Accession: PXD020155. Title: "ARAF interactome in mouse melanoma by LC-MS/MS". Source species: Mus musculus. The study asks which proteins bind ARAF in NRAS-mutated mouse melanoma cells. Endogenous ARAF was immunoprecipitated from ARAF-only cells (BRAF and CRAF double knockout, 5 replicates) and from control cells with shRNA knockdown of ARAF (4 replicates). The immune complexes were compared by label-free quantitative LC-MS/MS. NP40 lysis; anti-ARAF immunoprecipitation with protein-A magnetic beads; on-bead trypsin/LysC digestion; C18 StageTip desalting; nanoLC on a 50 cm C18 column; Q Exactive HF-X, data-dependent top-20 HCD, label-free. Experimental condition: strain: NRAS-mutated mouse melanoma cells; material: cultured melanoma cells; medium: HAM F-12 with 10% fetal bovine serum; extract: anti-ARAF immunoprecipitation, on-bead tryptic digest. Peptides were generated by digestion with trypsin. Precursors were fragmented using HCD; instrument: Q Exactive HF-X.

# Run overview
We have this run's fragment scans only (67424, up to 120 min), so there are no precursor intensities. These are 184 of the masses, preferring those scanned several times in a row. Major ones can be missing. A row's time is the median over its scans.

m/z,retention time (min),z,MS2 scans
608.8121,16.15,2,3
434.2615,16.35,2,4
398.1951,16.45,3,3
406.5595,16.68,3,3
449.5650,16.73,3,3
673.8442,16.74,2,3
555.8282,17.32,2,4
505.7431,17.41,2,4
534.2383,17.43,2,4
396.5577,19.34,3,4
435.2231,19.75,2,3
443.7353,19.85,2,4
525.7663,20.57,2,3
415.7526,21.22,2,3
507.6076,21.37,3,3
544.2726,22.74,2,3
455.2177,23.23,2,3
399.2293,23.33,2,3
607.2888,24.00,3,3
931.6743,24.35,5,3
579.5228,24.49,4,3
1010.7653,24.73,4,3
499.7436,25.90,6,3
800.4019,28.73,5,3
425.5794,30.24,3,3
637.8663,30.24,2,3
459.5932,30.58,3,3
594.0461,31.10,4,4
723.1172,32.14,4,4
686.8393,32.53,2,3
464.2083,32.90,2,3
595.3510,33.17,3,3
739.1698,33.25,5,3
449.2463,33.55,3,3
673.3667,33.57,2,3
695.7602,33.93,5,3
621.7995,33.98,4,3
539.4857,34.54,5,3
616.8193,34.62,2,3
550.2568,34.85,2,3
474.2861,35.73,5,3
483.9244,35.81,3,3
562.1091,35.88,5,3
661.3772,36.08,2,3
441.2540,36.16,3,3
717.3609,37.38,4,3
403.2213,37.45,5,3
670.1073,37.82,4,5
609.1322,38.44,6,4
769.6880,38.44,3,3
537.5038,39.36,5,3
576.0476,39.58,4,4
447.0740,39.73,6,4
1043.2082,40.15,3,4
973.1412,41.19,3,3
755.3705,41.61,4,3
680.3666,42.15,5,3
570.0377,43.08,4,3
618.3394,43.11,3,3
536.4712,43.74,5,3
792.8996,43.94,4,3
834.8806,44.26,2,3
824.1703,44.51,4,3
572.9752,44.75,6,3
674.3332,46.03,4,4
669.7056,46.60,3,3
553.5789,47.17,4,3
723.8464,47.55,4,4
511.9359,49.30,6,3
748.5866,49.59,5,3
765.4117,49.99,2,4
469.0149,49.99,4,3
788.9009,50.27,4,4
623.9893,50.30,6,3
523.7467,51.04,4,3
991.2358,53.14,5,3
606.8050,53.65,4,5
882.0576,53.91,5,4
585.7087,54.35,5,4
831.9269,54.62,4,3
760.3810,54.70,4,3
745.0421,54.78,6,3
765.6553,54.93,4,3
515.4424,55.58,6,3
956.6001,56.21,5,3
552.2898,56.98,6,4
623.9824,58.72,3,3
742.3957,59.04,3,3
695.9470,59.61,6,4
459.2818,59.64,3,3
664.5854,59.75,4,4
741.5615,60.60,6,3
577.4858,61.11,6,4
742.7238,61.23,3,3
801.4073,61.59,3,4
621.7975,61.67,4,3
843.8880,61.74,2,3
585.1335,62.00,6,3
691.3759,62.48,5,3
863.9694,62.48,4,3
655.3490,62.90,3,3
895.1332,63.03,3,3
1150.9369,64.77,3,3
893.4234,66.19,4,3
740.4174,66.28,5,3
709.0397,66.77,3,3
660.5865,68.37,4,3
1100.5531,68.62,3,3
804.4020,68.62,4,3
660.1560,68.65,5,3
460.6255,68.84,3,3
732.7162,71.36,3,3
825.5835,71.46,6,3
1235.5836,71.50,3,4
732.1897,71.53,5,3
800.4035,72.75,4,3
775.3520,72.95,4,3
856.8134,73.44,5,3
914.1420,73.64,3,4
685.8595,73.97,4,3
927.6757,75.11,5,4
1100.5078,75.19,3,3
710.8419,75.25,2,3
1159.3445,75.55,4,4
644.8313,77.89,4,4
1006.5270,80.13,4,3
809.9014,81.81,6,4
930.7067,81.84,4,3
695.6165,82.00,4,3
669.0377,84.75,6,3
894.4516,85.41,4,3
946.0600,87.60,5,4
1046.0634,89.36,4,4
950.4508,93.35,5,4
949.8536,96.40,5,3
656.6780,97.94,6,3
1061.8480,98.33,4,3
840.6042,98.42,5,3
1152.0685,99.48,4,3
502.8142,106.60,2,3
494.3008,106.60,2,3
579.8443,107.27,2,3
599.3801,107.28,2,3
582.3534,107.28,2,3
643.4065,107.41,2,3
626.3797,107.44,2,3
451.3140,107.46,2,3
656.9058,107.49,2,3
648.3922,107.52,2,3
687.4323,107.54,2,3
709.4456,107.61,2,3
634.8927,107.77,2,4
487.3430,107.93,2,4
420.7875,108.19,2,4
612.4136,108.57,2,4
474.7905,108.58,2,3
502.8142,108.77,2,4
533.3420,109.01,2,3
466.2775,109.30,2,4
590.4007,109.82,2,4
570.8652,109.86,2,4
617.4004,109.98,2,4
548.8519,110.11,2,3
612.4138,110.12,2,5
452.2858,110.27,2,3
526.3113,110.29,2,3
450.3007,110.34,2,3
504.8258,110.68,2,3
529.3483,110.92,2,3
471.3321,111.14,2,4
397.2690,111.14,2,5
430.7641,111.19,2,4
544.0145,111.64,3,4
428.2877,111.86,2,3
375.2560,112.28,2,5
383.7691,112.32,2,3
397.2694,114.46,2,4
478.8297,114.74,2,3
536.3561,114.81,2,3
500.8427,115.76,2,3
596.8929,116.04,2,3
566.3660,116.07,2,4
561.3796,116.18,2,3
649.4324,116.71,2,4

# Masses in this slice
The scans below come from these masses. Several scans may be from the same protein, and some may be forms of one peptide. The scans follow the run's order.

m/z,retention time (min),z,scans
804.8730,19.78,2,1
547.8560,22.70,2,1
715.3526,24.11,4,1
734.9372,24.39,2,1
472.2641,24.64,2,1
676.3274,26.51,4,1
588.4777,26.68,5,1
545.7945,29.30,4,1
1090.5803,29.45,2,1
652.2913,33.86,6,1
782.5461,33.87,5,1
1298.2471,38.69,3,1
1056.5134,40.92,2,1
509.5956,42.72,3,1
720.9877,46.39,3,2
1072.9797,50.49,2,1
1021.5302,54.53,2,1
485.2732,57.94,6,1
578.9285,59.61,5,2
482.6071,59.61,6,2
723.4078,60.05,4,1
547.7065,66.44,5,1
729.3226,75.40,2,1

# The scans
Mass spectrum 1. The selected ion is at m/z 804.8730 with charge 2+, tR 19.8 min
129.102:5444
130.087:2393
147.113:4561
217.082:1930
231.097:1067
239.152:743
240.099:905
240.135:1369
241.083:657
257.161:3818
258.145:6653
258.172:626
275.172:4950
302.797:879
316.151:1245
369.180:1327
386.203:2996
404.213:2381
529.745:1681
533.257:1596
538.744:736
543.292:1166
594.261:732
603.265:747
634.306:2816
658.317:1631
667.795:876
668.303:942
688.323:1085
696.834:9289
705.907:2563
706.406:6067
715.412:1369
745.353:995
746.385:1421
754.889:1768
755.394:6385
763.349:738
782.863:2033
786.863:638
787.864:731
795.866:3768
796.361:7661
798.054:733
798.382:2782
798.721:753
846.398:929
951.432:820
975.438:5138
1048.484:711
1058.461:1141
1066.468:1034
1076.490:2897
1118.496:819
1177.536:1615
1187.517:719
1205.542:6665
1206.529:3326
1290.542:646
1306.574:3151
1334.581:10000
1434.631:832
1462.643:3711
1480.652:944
Peptide call: TDVARDSTETEEQK
Reliability: confident, 99%
Other possibilities: n/a
From: Protein PRRC2C (Prrc2c, Q3TLH4)
Explained peaks:
147.113 → y1
275.172 → y2
404.213 → y3
533.257 → y4
634.306 → y5
763.349 → y6
951.432 → y8
1066.468 → y9
696.834 → y12^2
217.082 → b2
316.151 → b3
543.292 → b5
658.317 → b6
745.353 → b7
846.398 → b8
975.438 → b9
1076.490 → b10
538.744 → b10^2
1205.542 → b11
603.265 → b11^2
1334.581 → b12
667.795 → b12^2
1462.643 → b13
129.102 → y1-18
130.087 → y1-17
257.161 → y2-18
258.145 → y2-17
386.203 → y3-18
688.323 → y12-17^2
369.180 → b4-18
529.745 → b10-18^2
1187.517 → b11-18
594.261 → b11-18^2
1177.536 → a11
1306.574 → a12
1434.631 → a13
795.866 → prec-18^2
796.361 → prec-17^2
231.097 → internal TE
668.303 → b12^2 M+1

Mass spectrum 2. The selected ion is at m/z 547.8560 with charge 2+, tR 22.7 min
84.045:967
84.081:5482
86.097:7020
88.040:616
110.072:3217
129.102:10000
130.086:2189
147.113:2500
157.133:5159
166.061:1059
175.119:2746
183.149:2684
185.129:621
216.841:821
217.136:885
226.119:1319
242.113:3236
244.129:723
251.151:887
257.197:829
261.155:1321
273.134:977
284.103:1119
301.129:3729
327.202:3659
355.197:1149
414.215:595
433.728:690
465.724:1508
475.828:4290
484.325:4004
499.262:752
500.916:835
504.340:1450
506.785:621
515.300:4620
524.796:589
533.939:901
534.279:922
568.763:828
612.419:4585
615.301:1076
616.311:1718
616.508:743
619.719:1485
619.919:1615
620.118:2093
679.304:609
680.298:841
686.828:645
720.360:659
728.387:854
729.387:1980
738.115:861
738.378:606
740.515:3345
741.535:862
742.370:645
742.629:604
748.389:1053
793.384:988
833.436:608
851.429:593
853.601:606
Peptide call: SGPIKKPVLR
Reliability: confident, 99%
Other possibilities: n/a
From: Protein PRRC2C (Prrc2c, Q3TLH4)
Explained peaks:
175.119 → y1
484.325 → y4
612.419 → y5
740.515 → y6
853.601 → y7
475.828 → y8^2
504.340 → y9^2
242.113 → b3
355.197 → b4
327.202 → a4
84.081 → immonium K-17
86.097 → immonium L/I

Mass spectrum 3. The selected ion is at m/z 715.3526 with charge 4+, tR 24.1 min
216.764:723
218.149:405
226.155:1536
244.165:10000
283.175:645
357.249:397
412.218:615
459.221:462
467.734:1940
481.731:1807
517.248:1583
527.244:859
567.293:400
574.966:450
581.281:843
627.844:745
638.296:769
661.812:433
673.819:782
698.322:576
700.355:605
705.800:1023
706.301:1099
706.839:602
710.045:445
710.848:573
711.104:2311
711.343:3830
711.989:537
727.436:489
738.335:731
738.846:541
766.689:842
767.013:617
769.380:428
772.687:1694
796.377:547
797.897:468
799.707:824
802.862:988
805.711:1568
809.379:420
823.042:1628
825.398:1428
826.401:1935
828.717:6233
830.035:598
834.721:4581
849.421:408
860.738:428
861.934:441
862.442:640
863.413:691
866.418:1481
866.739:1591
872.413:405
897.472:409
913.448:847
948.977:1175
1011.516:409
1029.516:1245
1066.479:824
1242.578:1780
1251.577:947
Peptide call: RSVSHGSNHAQNAEEQRNEPSVSIPK
Reliability: confident, 99%
Other possibilities: n/a
From: Protein PRRC2C (Prrc2c, Q3TLH4)
Explained peaks:
244.165 → y2
357.249 → y3
727.436 → y7
627.844 → y11^2
849.421 → y15^2
913.448 → y16^2
948.977 → y17^2
567.293 → b5
711.343 → b7
825.398 → b8
481.731 → b9^2
517.248 → b10^2
581.281 → b11^2
638.296 → b12^2
673.819 → b13^2
738.335 → b14^2
802.862 → b15^2
1066.479 → b19^2
772.687 → b21^3
805.711 → b22^3
1251.577 → b23^2
834.721 → b23^3
872.413 → b24^3
226.155 → y2-18
1242.578 → b23-18^2
710.848 → prec-18^4
711.104 → prec-17^4

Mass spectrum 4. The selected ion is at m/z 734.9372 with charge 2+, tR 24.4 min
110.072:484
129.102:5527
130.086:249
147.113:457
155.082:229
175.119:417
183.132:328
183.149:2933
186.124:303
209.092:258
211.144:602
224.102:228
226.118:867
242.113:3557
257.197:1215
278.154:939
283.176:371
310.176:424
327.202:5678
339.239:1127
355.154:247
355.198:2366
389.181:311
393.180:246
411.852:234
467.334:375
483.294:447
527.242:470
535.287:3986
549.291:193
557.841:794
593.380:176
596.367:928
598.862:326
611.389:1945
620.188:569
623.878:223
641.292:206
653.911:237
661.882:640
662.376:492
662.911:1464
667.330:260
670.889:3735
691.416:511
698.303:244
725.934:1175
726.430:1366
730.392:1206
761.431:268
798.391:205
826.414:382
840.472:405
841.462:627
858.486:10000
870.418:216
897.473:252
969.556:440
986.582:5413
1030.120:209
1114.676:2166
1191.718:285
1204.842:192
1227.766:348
Against scan 2, this peptide measures about 374.16 Da heavier. The peaks in common include scan 2's b3 and b4. Shifted by that mass: that scan's y1 to 549.291 (y4 here), y4 to 858.486 (y7 here), y5 to 986.582 (y8 here), y6 to 1114.676 (y9 here), y7 to 1227.766 (y10 here).
Peptide call: SGPIKKPVLRDMK
Reliability: confident, 99%
Other possibilities: n/a
From: Protein PRRC2C (Prrc2c, Q3TLH4)
Explained peaks:
147.113 → y1
278.154 → y2
393.180 → y3
549.291 → y4
662.376 → y5
761.431 → y6
858.486 → y7
986.582 → y8
1114.676 → y9
557.841 → y9^2
1227.766 → y10
662.911 → y11^2
691.416 → y12^2
242.113 → b3
355.198 → b4
483.294 → b5
611.389 → b6
1191.718 → b11
596.367 → b11^2
661.882 → b12^2
129.102 → y1-18
130.086 → y1-17
840.472 → y7-18
841.462 → y7-17
969.556 → y8-17
653.911 → y11-18^2
224.102 → b3-18
593.380 → b6-18
327.202 → a4
725.934 → prec-18^2
726.430 → prec-17^2
155.082 → internal GP
183.149 → internal PI-28
211.144 → internal PI
257.197 → internal KK
339.239 → internal PIK
467.334 → internal PIKK

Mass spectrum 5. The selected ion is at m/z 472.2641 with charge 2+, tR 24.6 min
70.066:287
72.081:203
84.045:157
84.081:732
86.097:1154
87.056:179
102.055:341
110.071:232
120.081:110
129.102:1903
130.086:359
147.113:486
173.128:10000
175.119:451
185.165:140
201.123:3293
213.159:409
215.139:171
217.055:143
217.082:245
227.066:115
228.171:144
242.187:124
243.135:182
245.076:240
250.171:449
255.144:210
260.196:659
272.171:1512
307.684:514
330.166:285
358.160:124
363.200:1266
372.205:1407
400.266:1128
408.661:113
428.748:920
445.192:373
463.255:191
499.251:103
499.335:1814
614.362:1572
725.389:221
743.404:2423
Peptide call: SLEDVKPR
Reliability: confident, 99%
Other possibilities: n/a
From: Protein PRRC2C (Prrc2c, Q3TLH4)
Explained peaks:
175.119 → y1
272.171 → y2
400.266 → y3
499.335 → y4
250.171 → y4^2
614.362 → y5
307.684 → y5^2
743.404 → y6
372.205 → y6^2
428.748 → y7^2
201.123 → b2
330.166 → b3
445.192 → b4
255.144 → y2-17
725.389 → y6-18
363.200 → y6-18^2
173.128 → a2
463.255 → prec-18^2
215.139 → internal LE-28
217.082 → internal ED-28
227.066 → internal ED-18
228.171 → internal VK
243.135 → internal LE
245.076 → internal ED
358.160 → internal LED
70.066 → immonium P
72.081 → immonium V
84.045 → immonium E-18
84.081 → immonium K-17
86.097 → immonium L/I
102.055 → immonium E

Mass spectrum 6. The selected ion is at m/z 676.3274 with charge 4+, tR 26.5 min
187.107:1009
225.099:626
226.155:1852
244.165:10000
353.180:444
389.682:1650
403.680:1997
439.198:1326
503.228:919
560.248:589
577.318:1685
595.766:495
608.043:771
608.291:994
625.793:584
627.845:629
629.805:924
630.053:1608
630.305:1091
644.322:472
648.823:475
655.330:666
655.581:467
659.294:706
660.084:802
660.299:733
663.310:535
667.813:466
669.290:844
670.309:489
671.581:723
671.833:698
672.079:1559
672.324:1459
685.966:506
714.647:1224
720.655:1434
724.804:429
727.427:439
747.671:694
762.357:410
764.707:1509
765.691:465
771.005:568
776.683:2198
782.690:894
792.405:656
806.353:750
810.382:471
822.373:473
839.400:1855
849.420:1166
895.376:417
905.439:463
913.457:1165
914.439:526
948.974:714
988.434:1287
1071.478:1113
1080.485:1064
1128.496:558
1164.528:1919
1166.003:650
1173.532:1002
Compared with scan 3, this peptide measures about 156.10 Da lighter. Shared peaks include that scan's y2, y7, y11^2, y15^2, y16^2 and y17^2. Moved by the same mass, divided by the ion's charge: that scan's b8 to 669.290 (b7 here), b9^2 to 403.680 (b8^2 here), b10^2 to 439.198 (b9^2 here), b11^2 to 503.228 (b10^2 here), b12^2 to 560.248 (b11^2 here).
Peptide call: SVSHGSNHAQNAEEQRNEPSVSIPK
Reliability: confident, 99%
Other possibilities: n/a
From: Protein PRRC2C (Prrc2c, Q3TLH4)
Explained peaks:
244.165 → y2
727.427 → y7
627.845 → y11^2
792.405 → y14^2
849.420 → y15^2
913.457 → y16^2
948.974 → y17^2
764.707 → y21^3
810.382 → y22^3
608.043 → y22^4
839.400 → y23^3
629.805 → y23^4
187.107 → b2
669.290 → b7
806.353 → b8
403.680 → b8^2
439.198 → b9^2
503.228 → b10^2
560.248 → b11^2
595.766 → b12^2
660.299 → b13^2
724.804 → b14^2
988.434 → b18^2
659.294 → b18^3
1080.485 → b20^2
720.655 → b20^3
1173.532 → b22^2
782.690 → b22^3
226.155 → y2-18
1071.478 → b20-18^2
1164.528 → b22-18^2
671.833 → prec-18^4
672.079 → prec-17^4
225.099 → internal SH
608.291 → y22^4 M+1
630.053 → y23^4 M+1
630.305 → y23^4 M+2
672.324 → prec-17^4 M+1

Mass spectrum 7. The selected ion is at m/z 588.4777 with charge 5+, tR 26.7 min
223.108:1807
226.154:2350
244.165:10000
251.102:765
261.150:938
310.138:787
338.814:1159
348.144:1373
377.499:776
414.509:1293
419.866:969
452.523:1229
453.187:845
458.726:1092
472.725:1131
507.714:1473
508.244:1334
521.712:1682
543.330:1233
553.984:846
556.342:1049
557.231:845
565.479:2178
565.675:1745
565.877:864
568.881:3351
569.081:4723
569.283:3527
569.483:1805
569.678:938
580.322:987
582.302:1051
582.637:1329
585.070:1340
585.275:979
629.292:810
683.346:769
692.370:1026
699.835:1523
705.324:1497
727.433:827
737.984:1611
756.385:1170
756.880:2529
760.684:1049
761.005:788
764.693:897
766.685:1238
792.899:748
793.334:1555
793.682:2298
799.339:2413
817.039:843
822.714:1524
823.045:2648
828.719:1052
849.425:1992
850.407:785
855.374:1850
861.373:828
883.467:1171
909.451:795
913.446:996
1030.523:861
Peptide call: RSVS(+79.97)HGSNHAQNAEEQRNEPSVSIPK
Reliability: unlikely, 35%
Other possibilities: RS(+79.97)VSHGSNHAQNAEEQRNEPSVSIPK - unlikely, 25%; RSVSHGS(+79.97)NHAQNAEEQRNEPSVSIPK - unlikely, 25%
The doubt is over which residue is modified.
From: Protein PRRC2C (Prrc2c, Q3TLH4)
Explained peaks for the first candidate:
244.165 → y2
727.433 → y7
692.370 → y12^2
756.880 → y13^2
849.425 → y15^2
913.446 → y16^2
764.693 → y21^3
453.187 → b8^2
521.712 → b9^2
348.144 → b9^3
557.231 → b10^2
414.509 → b11^3
452.523 → b12^3
737.984 → b19^3
799.339 → b21^3
861.373 → b23^3
226.154 → y2-18
472.725 → b9-98^2
508.244 → b10-98^2
629.292 → b12-98^2
568.881 → prec-98^5
585.070 → prec-17^5
569.081 → prec-98^5 M+1
569.283 → prec-98^5 M+2
569.483 → prec-98^5 M+3
585.275 → prec-17^5 M+1

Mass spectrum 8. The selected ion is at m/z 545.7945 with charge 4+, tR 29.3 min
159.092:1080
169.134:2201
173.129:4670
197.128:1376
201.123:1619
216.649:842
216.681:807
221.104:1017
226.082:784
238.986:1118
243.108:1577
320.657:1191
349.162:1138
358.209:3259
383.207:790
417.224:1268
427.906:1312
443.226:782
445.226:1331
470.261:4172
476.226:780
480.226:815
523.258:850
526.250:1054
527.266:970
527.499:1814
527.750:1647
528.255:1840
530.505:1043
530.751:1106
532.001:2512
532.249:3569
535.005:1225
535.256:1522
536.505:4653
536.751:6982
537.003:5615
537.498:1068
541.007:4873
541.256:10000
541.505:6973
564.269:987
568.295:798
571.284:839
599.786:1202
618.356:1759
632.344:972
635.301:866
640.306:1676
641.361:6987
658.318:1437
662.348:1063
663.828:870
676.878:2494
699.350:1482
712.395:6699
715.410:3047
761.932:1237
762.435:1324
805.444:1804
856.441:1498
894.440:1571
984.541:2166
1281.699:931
Peptide call: TVNQQSVAAPTVKEEKPPEK
Reliability: confident, 99%
Other possibilities: n/a
From: Protein PRRC2C (Prrc2c, Q3TLH4)
Explained peaks:
470.261 → y4
856.441 → y7
984.541 → y8
1281.699 → y11
641.361 → y11^2
427.906 → y11^3
676.878 → y12^2
712.395 → y13^2
761.932 → y14^2
805.444 → y15^2
201.123 → b2
443.226 → b4
571.284 → b5
658.318 → b6
632.344 → y11-18^2
640.306 → b6-18
173.129 → a2
762.435 → y14^2 M+1

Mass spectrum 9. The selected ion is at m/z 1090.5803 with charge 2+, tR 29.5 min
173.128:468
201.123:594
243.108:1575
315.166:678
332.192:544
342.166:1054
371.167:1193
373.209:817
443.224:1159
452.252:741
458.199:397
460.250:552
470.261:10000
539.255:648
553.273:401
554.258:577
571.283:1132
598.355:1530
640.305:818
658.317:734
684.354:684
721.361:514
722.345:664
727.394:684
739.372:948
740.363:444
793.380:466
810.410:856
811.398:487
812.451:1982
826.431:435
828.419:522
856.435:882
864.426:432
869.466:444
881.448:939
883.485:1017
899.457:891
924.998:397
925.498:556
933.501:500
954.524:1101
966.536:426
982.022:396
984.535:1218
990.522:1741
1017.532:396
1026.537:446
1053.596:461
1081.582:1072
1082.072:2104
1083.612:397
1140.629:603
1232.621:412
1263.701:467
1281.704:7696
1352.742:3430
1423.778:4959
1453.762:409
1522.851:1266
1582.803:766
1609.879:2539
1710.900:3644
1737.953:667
Same neutral mass as scan 8, at another charge and at about the same time. Shared peaks include scan 8's b2, b4, b5, b6, y4, y7, y8 and y11.
Peptide call: TVNQQSVAAPTVKEEKPPEK
Reliability: confident, 99%
Other possibilities: n/a
From: Protein PRRC2C (Prrc2c, Q3TLH4)
Explained peaks:
373.209 → y3
470.261 → y4
598.355 → y5
727.394 → y6
856.435 → y7
984.535 → y8
1083.612 → y9
1281.704 → y11
1352.742 → y12
1423.778 → y13
1522.851 → y14
1609.879 → y15
869.466 → y16^2
933.501 → y17^2
990.522 → y18^2
201.123 → b2
315.166 → b3
443.224 → b4
571.283 → b5
658.317 → b6
828.419 → b8
899.457 → b9
1453.762 → b14
1582.803 → b15
1710.900 → b16
1017.532 → b19^2
452.252 → y4-18
1263.701 → y11-18
553.273 → b5-18
554.258 → b5-17
640.305 → b6-18
739.372 → b7-18
740.363 → b7-17
810.410 → b8-18
811.398 → b8-17
881.448 → b9-18
173.128 → a2
1081.582 → prec-18^2
1082.072 → prec-17^2
243.108 → internal NQ
371.167 → internal NQQ
458.199 → internal NQQS
684.354 → internal PTVKEE

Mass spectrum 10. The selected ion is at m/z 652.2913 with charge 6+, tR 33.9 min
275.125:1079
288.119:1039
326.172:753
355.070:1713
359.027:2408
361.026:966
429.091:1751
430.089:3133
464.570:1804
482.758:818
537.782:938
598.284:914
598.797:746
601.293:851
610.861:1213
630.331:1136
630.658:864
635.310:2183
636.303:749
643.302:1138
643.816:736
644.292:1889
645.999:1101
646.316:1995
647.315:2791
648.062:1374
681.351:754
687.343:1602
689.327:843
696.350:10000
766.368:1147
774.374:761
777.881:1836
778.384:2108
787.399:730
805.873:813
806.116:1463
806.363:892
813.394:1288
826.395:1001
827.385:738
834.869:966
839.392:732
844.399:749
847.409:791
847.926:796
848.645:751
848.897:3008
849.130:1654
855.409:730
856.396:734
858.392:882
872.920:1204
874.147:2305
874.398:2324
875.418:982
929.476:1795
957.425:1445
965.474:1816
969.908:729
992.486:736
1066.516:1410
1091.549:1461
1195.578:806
Peptide call: SAEETGDARPETAMDHEHM(+15.99)TAAYPVEHSQLETHSK
Reliability: unlikely, 30%
Other possibilities: SAEETGDARPETAM(+15.99)DHEHMTAAYPVEHSQLETHSK - unlikely, 30%
The doubt is over which residue is modified.
From: Protein PRRC2C (Prrc2c, Q3TLH4), if the peptide is right
Explained peaks for the first candidate:
601.293 → y5
929.476 → y8
1066.516 → y9
1195.578 → y10
598.284 → y10^2
696.350 → y12^2
464.570 → y12^3
777.881 → y13^2
813.394 → y14^2
288.119 → b3
687.343 → y12-18^2
326.172 → internal PVE
778.384 → y13^2 M+1

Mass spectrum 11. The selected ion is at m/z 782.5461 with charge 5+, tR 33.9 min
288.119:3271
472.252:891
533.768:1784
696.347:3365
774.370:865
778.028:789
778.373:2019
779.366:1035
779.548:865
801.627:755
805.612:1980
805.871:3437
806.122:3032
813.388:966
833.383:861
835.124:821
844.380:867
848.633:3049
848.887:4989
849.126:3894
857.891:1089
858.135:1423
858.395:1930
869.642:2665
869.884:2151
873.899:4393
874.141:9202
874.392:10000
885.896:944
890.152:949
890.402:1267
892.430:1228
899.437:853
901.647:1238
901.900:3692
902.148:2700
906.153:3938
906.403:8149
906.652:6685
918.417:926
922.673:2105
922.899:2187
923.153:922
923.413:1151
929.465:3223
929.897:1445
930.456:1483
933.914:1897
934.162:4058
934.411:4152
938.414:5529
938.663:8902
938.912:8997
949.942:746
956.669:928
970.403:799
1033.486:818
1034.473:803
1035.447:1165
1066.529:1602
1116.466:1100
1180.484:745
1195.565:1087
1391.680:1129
Peptide call: SAEETGDARPETAM(+15.99)DHEHMTAAYPVEHSQLETHSK
Reliability: likely, 65%
Other possibilities: SAEETGDARPETAMDHEHM(+15.99)TAAYPVEHSQLETHSK - unlikely, 25%
The doubt is over which residue is modified.
From: Protein PRRC2C (Prrc2c, Q3TLH4)
Explained peaks for the first candidate:
472.252 → y4
929.465 → y8
1066.529 → y9
533.768 → y9^2
1195.565 → y10
1391.680 → y12
696.347 → y12^2
813.388 → y14^2
899.437 → y16^2
1033.486 → y18^2
778.028 → y20^3
288.119 → b3

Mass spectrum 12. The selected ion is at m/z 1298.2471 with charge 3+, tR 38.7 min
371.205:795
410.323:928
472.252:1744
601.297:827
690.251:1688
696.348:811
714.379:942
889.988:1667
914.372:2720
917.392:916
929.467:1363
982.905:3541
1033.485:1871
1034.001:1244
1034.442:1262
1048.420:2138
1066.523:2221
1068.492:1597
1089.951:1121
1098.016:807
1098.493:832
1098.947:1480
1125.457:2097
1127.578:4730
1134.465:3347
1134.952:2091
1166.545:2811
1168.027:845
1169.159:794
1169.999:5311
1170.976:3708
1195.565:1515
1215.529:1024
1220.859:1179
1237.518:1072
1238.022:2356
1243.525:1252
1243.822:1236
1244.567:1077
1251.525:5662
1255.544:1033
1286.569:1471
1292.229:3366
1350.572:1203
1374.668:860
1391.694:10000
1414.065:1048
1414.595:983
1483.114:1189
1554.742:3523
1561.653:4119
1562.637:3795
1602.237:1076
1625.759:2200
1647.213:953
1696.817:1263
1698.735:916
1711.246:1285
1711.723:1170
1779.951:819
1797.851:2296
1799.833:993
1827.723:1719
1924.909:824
Peptide call: SAEETGDARPETAMDHEHMTAAYPVEHSQLETHSK
Reliability: confident, 99%
Other possibilities: n/a
From: Protein PRRC2C (Prrc2c, Q3TLH4)
Explained peaks:
371.205 → y3
472.252 → y4
601.297 → y5
714.379 → y6
929.467 → y8
1066.523 → y9
1195.565 → y10
1391.694 → y12
696.348 → y12^2
1554.742 → y13
1696.817 → y15
1797.851 → y16
1033.485 → y18^2
1098.016 → y19^2
1166.545 → y20^2
1602.237 → y28^2
690.251 → b7
917.392 → b9
1561.653 → b15
1698.735 → b16
1827.723 → b17
914.372 → b17^2
982.905 → b18^2
1048.420 → b19^2
1098.947 → b20^2
1134.465 → b21^2
1169.999 → b22^2
1251.525 → b23^2
1711.246 → b31^2
1374.668 → y12-17
1215.529 → y21-17^2
1089.951 → b20-18^2
1125.457 → b21-18^2
1292.229 → prec-18^3

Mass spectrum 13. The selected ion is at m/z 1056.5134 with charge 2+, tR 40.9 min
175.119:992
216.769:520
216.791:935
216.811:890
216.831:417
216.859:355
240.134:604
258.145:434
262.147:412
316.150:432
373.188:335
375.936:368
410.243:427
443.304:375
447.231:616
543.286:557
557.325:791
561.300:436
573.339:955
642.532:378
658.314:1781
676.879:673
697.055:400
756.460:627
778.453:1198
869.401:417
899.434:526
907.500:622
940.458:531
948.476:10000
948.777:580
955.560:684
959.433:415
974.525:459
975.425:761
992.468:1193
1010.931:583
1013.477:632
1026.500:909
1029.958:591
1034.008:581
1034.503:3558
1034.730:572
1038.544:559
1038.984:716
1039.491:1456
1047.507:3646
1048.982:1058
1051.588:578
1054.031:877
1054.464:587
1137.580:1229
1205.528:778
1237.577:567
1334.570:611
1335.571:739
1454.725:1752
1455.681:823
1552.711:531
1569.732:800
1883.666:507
Compared with scan 1, this peptide measures about 503.28 Da heavier. Recurring here: that scan's b3, b5, b6, b9, b11 and b12. Moved by the same mass: that scan's y2 to 778.453 (y6 here), y3 to 907.500 (y7 here), y5 to 1137.580 (y9 here), y8 to 1454.725 (y12 here), y9 to 1569.732 (y13 here).
Peptide call: TDVARDSTETEEQKFLSR
Reliability: confident, 99%
Other possibilities: n/a
From: Protein PRRC2C (Prrc2c, Q3TLH4)
Explained peaks:
175.119 → y1
262.147 → y2
778.453 → y6
907.500 → y7
1137.580 → y9
1454.725 → y12
1569.732 → y13
948.476 → y16^2
316.150 → b3
543.286 → b5
658.314 → b6
975.425 → b9
1205.528 → b11
1334.570 → b12
869.401 → b15^2
1552.711 → y13-17
1047.507 → prec-18^2
1335.571 → b12 M+1

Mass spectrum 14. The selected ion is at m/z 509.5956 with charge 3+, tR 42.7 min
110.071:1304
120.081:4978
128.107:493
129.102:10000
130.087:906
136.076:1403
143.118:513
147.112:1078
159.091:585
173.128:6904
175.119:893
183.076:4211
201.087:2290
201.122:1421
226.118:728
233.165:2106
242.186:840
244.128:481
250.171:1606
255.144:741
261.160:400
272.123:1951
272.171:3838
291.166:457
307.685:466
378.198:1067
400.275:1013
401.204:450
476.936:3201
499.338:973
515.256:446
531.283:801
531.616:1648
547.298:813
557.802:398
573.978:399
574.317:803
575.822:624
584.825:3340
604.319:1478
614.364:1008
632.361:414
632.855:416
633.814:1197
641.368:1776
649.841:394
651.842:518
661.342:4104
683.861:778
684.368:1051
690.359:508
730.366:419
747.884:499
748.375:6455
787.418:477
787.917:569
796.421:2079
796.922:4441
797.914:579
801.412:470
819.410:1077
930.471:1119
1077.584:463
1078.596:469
Peptide call: FLSRS(+79.97)LEDVKPR
Reliability: possible, 50%
Other possibilities: FLS(+79.97)RSLEDVKPR - possible, 45%
The doubt is over which residue is modified.
From: Protein PRRC2C (Prrc2c, Q3TLH4)
Explained peaks for the first candidate:
175.119 → y1
272.171 → y2
499.338 → y4
250.171 → y4^2
614.364 → y5
307.685 → y5^2
633.814 → y10^2
690.359 → y11^2
261.160 → b2
255.144 → y2-17
584.825 → y10-98^2
641.368 → y11-98^2
930.471 → b8-98
233.165 → a2
476.936 → prec-98^3
120.081 → immonium F

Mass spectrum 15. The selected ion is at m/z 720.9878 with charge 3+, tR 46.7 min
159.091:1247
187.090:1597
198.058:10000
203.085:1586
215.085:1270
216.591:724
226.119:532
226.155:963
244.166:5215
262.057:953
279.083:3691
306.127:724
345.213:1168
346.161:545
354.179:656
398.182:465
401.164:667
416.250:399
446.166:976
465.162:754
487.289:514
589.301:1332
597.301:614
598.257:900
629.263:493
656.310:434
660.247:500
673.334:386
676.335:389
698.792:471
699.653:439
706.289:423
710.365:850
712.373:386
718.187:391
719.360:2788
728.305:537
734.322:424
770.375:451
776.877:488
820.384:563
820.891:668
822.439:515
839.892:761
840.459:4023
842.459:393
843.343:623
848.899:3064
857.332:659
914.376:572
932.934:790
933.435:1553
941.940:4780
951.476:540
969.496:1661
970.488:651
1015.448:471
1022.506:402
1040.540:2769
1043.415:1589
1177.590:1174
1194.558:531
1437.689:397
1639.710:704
Peptide call: MM(+15.99)WGSDPYHAEPQQAATPK
Reliability: probable, 90%
Other possibilities: M(+15.99)MWGSDPYHAEPQQAATPK - unlikely, 10%
The doubt is over which residue is modified.
From: Protein PRRC2C (Prrc2c, Q3TLH4)
Explained peaks for the first candidate:
244.166 → y2
345.213 → y3
416.250 → y4
487.289 → y5
840.459 → y8
969.496 → y9
1040.540 → y10
1177.590 → y11
589.301 → y11^2
719.360 → y13^2
776.877 → y14^2
820.384 → y15^2
848.899 → y16^2
941.940 → y17^2
1015.448 → y18^2
279.083 → b2
465.162 → b3
226.155 → y2-18
822.439 → y8-18
839.892 → y16-18^2
932.934 → y17-18^2
933.435 → y17-17^2
215.085 → b2-64
401.164 → b3-64
660.247 → b6-64
699.653 → prec-64^3
226.119 → internal PQ
354.179 → internal PQQ
398.182 → internal PYH
446.166 → internal WGSD
597.301 → internal PQQAAT
159.091 → immonium W
820.891 → y15^2 M+1

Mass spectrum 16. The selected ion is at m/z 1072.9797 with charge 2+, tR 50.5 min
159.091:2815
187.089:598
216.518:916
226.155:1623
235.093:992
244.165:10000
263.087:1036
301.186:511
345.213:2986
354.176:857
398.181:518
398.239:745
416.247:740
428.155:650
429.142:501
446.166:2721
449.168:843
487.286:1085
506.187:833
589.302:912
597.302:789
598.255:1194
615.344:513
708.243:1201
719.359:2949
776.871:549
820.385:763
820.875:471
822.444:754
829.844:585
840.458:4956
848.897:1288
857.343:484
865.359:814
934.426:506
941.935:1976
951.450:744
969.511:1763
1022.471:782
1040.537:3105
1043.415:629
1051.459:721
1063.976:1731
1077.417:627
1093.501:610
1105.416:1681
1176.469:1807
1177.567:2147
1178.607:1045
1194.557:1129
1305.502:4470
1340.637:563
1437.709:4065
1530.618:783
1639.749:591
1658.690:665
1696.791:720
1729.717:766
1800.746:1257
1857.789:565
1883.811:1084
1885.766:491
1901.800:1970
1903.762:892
Compared with scan 15, the neutral mass is about 16.00 Da lighter. Recurring here: scan 15's y9, y10, y11^2, y13^2, y14^2, y15^2, y16^2 and y17^2. Moved by the same mass: that scan's b2 to 263.087, b3 to 449.168.
Peptide call: MMWGSDPYHAEPQQAATPK
Reliability: confident, 99%
Other possibilities: n/a
From: Protein PRRC2C (Prrc2c, Q3TLH4)
Explained peaks:
244.165 → y2
345.213 → y3
416.247 → y4
487.286 → y5
615.344 → y6
840.458 → y8
969.511 → y9
1040.537 → y10
589.302 → y11^2
1340.637 → y12
1437.709 → y13
719.359 → y13^2
776.871 → y14^2
1639.749 → y15
820.385 → y15^2
1696.791 → y16
848.897 → y16^2
941.935 → y17^2
263.087 → b2
449.168 → b3
506.187 → b4
708.243 → b6
1105.416 → b9
1176.469 → b10
1305.502 → b11
1530.618 → b13
1658.690 → b14
829.844 → b14^2
1729.717 → b15
865.359 → b15^2
1800.746 → b16
1901.800 → b17
226.155 → y2-18
398.239 → y4-18
822.444 → y8-18
1883.811 → b17-18
235.093 → a2
1063.976 → prec-18^2
354.176 → internal PQQ
398.181 → internal PYH
446.166 → internal WGSD
597.302 → internal PQQAAT
159.091 → immonium W

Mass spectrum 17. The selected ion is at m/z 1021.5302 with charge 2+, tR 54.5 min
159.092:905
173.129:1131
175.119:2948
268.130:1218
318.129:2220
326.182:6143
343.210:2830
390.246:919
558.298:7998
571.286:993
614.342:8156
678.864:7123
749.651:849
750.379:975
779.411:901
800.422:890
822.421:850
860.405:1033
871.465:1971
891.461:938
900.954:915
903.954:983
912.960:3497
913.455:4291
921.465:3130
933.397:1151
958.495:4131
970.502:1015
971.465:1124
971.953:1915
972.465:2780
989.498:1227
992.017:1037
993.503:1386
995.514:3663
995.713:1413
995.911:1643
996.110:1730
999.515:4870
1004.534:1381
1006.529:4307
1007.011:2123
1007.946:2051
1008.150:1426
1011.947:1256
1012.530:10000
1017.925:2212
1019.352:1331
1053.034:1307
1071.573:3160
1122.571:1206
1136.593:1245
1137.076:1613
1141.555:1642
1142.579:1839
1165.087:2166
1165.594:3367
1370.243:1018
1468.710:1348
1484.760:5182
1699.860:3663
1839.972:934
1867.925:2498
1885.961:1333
Peptide call: SLPTSAEERISALESQPAR
Reliability: confident, 99%
Other possibilities: n/a
From: Protein PRRC2C (Prrc2c, Q3TLH4)
Explained peaks:
175.119 → y1
343.210 → y3
558.298 → y5
800.422 → y7
871.465 → y8
958.495 → y9
1071.573 → y10
614.342 → y11^2
678.864 → y12^2
822.421 → y15^2
921.465 → y17^2
971.465 → b9
1484.760 → b14
1699.860 → b16
1867.925 → b18
326.182 → y3-17
912.960 → y17-17^2
173.129 → a2
1012.530 → prec-18^2
913.455 → y17-17^2 M+1

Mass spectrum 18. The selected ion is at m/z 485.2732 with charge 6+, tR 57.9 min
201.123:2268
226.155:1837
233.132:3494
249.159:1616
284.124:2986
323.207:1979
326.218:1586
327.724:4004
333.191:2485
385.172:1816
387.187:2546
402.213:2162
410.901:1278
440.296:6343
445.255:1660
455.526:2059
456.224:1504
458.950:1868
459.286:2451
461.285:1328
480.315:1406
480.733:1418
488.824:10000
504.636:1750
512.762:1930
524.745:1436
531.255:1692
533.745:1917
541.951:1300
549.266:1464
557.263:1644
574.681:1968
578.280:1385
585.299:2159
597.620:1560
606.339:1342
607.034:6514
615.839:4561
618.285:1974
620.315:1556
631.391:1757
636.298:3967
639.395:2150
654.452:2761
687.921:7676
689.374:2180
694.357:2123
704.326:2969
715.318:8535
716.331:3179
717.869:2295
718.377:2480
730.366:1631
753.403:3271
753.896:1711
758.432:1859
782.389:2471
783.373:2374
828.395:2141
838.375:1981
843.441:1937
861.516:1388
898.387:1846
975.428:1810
Peptide call: MISGRPAM(+15.99)DIPPIHPGMIPPKPLIRR
Reliability: possible, 50%
Other possibilities: M(+15.99)ISGRPAMDIPPIHPGMIPPKPLIRR - unlikely, 35%
The doubt is over which residue is modified.
From: Protein PRRC2C (Prrc2c, Q3TLH4)
Explained peaks for the first candidate:
327.724 → y5^2
440.296 → y7^2
488.824 → y8^2
326.218 → y8^3
639.395 → y11^2
687.921 → y12^2
458.950 → y12^3
504.636 → y13^3
861.516 → y15^2
574.681 → y15^3
607.034 → y16^3
975.428 → b9
480.315 → y8-17^2
323.207 → internal PPK
445.255 → internal PPIH
459.286 → y12^3 M+1

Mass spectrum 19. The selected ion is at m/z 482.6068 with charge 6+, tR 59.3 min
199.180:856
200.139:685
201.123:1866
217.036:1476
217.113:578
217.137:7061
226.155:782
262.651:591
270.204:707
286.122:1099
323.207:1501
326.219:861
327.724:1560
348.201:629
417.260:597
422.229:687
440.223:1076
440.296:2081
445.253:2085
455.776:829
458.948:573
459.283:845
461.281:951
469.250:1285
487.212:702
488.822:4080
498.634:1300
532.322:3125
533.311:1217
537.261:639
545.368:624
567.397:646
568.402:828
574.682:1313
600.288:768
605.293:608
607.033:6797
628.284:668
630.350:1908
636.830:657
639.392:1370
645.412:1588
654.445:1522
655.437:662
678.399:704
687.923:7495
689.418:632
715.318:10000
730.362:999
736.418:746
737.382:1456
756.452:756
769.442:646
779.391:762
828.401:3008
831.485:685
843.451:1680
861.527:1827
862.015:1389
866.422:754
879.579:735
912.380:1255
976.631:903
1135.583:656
Peptide call: MISGRPAMDIPPIHPGMIPPKPLIRR
Reliability: probable, 90%
Other possibilities: n/a
From: Protein PRRC2C (Prrc2c, Q3TLH4)
Explained peaks:
654.445 → y5
327.724 → y5^2
879.579 → y7
440.296 → y7^2
976.631 → y8
488.822 → y8^2
326.219 → y8^3
545.368 → y9^2
639.392 → y11^2
687.923 → y12^2
458.948 → y12^3
756.452 → y13^2
861.527 → y15^2
574.682 → y15^3
607.033 → y16^3
217.137 → a2
286.122 → internal PGM
323.207 → internal PPK
348.201 → internal PIH
445.253 → internal PPIH
459.283 → y12^3 M+1

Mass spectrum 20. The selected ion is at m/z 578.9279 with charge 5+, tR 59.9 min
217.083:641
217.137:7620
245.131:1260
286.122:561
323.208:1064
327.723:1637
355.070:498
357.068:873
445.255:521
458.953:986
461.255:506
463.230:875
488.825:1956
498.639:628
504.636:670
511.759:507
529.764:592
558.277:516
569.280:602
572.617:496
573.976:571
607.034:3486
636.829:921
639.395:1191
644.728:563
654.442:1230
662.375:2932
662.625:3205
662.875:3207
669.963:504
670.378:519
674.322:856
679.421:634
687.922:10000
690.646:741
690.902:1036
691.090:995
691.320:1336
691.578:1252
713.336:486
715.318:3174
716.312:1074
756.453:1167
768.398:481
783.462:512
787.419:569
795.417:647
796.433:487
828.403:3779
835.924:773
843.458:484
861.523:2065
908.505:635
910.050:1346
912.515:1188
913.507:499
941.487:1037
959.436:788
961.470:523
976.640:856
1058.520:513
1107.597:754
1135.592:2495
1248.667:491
The same neutral mass as scan 19, in a different charge state. Shared peaks include scan 19's y8, y8^2, y11^2, y12^2, y12^3, y13^2, y15^2 and y16^3.
Peptide call: MISGRPAMDIPPIHPGMIPPKPLIRR
Reliability: probable, 90%
Other possibilities: n/a
From: Protein PRRC2C (Prrc2c, Q3TLH4)
Explained peaks:
654.442 → y5
327.723 → y5^2
976.640 → y8
488.825 → y8^2
639.395 → y11^2
687.922 → y12^2
458.953 → y12^3
756.453 → y13^2
504.636 → y13^3
861.523 → y15^2
910.050 → y16^2
607.034 → y16^3
644.728 → y17^3
245.131 → b2
959.436 → b9
835.924 → b16^2
679.421 → y12-17^2
217.137 → a2
286.122 → internal PGM
323.208 → internal PPK
445.255 → internal PPIH

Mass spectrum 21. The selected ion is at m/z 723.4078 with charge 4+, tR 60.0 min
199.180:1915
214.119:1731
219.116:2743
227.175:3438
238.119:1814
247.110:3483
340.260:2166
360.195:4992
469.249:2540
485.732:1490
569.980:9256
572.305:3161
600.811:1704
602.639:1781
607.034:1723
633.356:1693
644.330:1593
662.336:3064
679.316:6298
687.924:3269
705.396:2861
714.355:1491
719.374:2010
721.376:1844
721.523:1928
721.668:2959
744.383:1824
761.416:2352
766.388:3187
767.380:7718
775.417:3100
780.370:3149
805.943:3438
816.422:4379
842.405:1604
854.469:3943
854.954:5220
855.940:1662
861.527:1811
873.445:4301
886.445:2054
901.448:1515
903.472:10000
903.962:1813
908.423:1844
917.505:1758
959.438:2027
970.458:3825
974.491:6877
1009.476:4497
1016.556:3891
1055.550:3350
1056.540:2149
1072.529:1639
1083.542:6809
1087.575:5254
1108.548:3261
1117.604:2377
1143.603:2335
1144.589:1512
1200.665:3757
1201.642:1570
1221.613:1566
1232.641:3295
The same neutral mass as scan 20, in a different charge state and at about the same time. Shared peaks include that scan's b9, y12^2, y15^2 and y16^3.
Peptide call: MISGRPAMDIPPIHPGMIPPKPLIRR
Reliability: possible, 60%
Other possibilities: n/a
From: Protein PRRC2C (Prrc2c, Q3TLH4), if the peptide is right
Explained peaks:
687.924 → y12^2
861.527 → y15^2
607.034 → y16^3
959.438 → b9
1072.529 → b10
901.448 → b17^2
Probably mixed in: VNDTIQIDLETGK, 2+, precursor 723.38. Ions: b2 214.119, y6 662.336, y7 775.417, y9 1016.556, y10 1117.604, y11 1232.641

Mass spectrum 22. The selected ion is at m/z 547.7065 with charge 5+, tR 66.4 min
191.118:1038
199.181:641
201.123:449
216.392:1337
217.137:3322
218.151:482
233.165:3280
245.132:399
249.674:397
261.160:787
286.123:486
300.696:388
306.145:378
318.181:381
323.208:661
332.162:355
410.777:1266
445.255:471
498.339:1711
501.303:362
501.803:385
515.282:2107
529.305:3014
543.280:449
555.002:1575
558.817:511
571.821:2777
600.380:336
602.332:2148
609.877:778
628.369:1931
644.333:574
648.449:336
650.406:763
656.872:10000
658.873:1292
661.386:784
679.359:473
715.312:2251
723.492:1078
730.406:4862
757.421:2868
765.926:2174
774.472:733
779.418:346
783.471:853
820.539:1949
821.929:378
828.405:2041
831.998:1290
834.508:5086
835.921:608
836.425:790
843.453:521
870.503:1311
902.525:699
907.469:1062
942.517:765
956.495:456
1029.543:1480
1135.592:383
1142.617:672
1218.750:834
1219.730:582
Compared with scan 19, the neutral mass is about 156.10 Da lighter. Shifted by that mass, divided by the ion's charge: that scan's y5 to 498.339 (y4 here), y5^2 to 249.674 (y4^2 here), y7 to 723.492 (y6 here), y8 to 820.539 (y7 here), y8^2 to 410.777 (y7^2 here).
Peptide call: MISGRPAMDIPPIHPGMIPPKPLIR
Reliability: probable, 90%
Other possibilities: n/a
From: Protein PRRC2C (Prrc2c, Q3TLH4)
Explained peaks:
498.339 → y4
249.674 → y4^2
723.492 → y6
820.539 → y7
410.777 → y7^2
1218.750 → y11
609.877 → y11^2
783.471 → y14^2
831.998 → y15^2
555.002 → y15^3
245.132 → b2
332.162 → b3
835.921 → b16^2
217.137 → a2
836.425 → b16^2 M+1
Probably mixed in: ISRGTIEILSDVQLIKTGDK, 4+, precursor 547.32. Ions: b2 201.123, y6 661.386, b7 757.421, y7 774.472, b8 870.503

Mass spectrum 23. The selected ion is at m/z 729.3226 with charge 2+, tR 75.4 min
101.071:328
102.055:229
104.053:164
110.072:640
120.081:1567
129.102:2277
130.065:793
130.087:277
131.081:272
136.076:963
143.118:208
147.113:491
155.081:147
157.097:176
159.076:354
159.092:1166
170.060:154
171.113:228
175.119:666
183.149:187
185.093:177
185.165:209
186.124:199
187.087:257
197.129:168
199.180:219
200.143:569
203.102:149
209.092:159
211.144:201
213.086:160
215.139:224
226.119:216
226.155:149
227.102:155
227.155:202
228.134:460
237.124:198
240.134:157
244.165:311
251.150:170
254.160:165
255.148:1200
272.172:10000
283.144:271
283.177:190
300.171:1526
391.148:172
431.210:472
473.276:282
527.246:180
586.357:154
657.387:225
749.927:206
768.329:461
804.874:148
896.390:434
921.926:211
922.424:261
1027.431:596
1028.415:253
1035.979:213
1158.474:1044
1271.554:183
Peptide call: WLMMQSYMDPR
Reliability: confident, 99%
Other possibilities: n/a
From: Protein PRRC2C (Prrc2c, Q3TLH4)
Explained peaks:
175.119 → y1
272.172 → y2
768.329 → y6
896.390 → y7
1027.431 → y8
1158.474 → y9
1271.554 → y10
300.171 → b2
431.210 → b3
254.160 → y2-18
255.148 → y2-17
185.093 → internal DP-28
213.086 → internal DP
391.148 → internal MMQ
101.071 → immonium Q
104.053 → immonium M
136.076 → immonium Y
159.092 → immonium W

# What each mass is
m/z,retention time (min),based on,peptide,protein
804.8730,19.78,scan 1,TDVARDSTETEEQK,Prrc2c
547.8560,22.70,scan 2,SGPIKKPVLR,Prrc2c
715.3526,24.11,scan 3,RSVSHGSNHAQNAEEQRNEPSVSIPK,Prrc2c
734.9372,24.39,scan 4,SGPIKKPVLRDMK,Prrc2c
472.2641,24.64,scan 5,SLEDVKPR,Prrc2c
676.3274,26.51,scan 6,SVSHGSNHAQNAEEQRNEPSVSIPK,Prrc2c
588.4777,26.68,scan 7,RSVS(+79.97)HGSNHAQNAEEQRNEPSVSIPK (site uncertain),Prrc2c
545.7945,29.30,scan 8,TVNQQSVAAPTVKEEKPPEK,Prrc2c
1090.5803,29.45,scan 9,TVNQQSVAAPTVKEEKPPEK,Prrc2c
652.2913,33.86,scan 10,SAEETGDARPETAMDHEHM(+15.99)TAAYPVEHSQLETHSK (only a guess),"Prrc2c, if the peptide is right"
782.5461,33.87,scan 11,SAEETGDARPETAM(+15.99)DHEHMTAAYPVEHSQLETHSK (site uncertain),Prrc2c
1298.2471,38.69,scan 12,SAEETGDARPETAMDHEHMTAAYPVEHSQLETHSK,Prrc2c
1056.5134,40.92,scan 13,TDVARDSTETEEQKFLSR,Prrc2c
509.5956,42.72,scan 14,FLSRS(+79.97)LEDVKPR (site uncertain),Prrc2c
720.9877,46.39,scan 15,MM(+15.99)WGSDPYHAEPQQAATPK (site uncertain),Prrc2c
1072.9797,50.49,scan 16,MMWGSDPYHAEPQQAATPK,Prrc2c
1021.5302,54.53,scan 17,SLPTSAEERISALESQPAR,Prrc2c
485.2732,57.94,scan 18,MISGRPAM(+15.99)DIPPIHPGMIPPKPLIRR (site uncertain),Prrc2c
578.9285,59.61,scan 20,MISGRPAMDIPPIHPGMIPPKPLIRR,Prrc2c
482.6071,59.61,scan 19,MISGRPAMDIPPIHPGMIPPKPLIRR,Prrc2c
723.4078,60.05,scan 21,MISGRPAMDIPPIHPGMIPPKPLIRR (uncertain),"Prrc2c, if the peptide is right"
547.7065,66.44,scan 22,MISGRPAMDIPPIHPGMIPPKPLIR,Prrc2c
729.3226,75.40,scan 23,WLMMQSYMDPR,Prrc2c

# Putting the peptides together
- Scans 1, 2, 3, 4, 5, 6, 7, 8, 9, 11, 12, 13, 14, 15, 16, 17, 18, 19, 20, 22 and 23: 15 peptides of Protein PRRC2C (Prrc2c, Q3TLH4). These scans cover residues 713-749, 781-860, 878-896, 898-923, 988-1000 and 1094-1113 of its 2846 residues. Scans 10 and 21 may belong here too.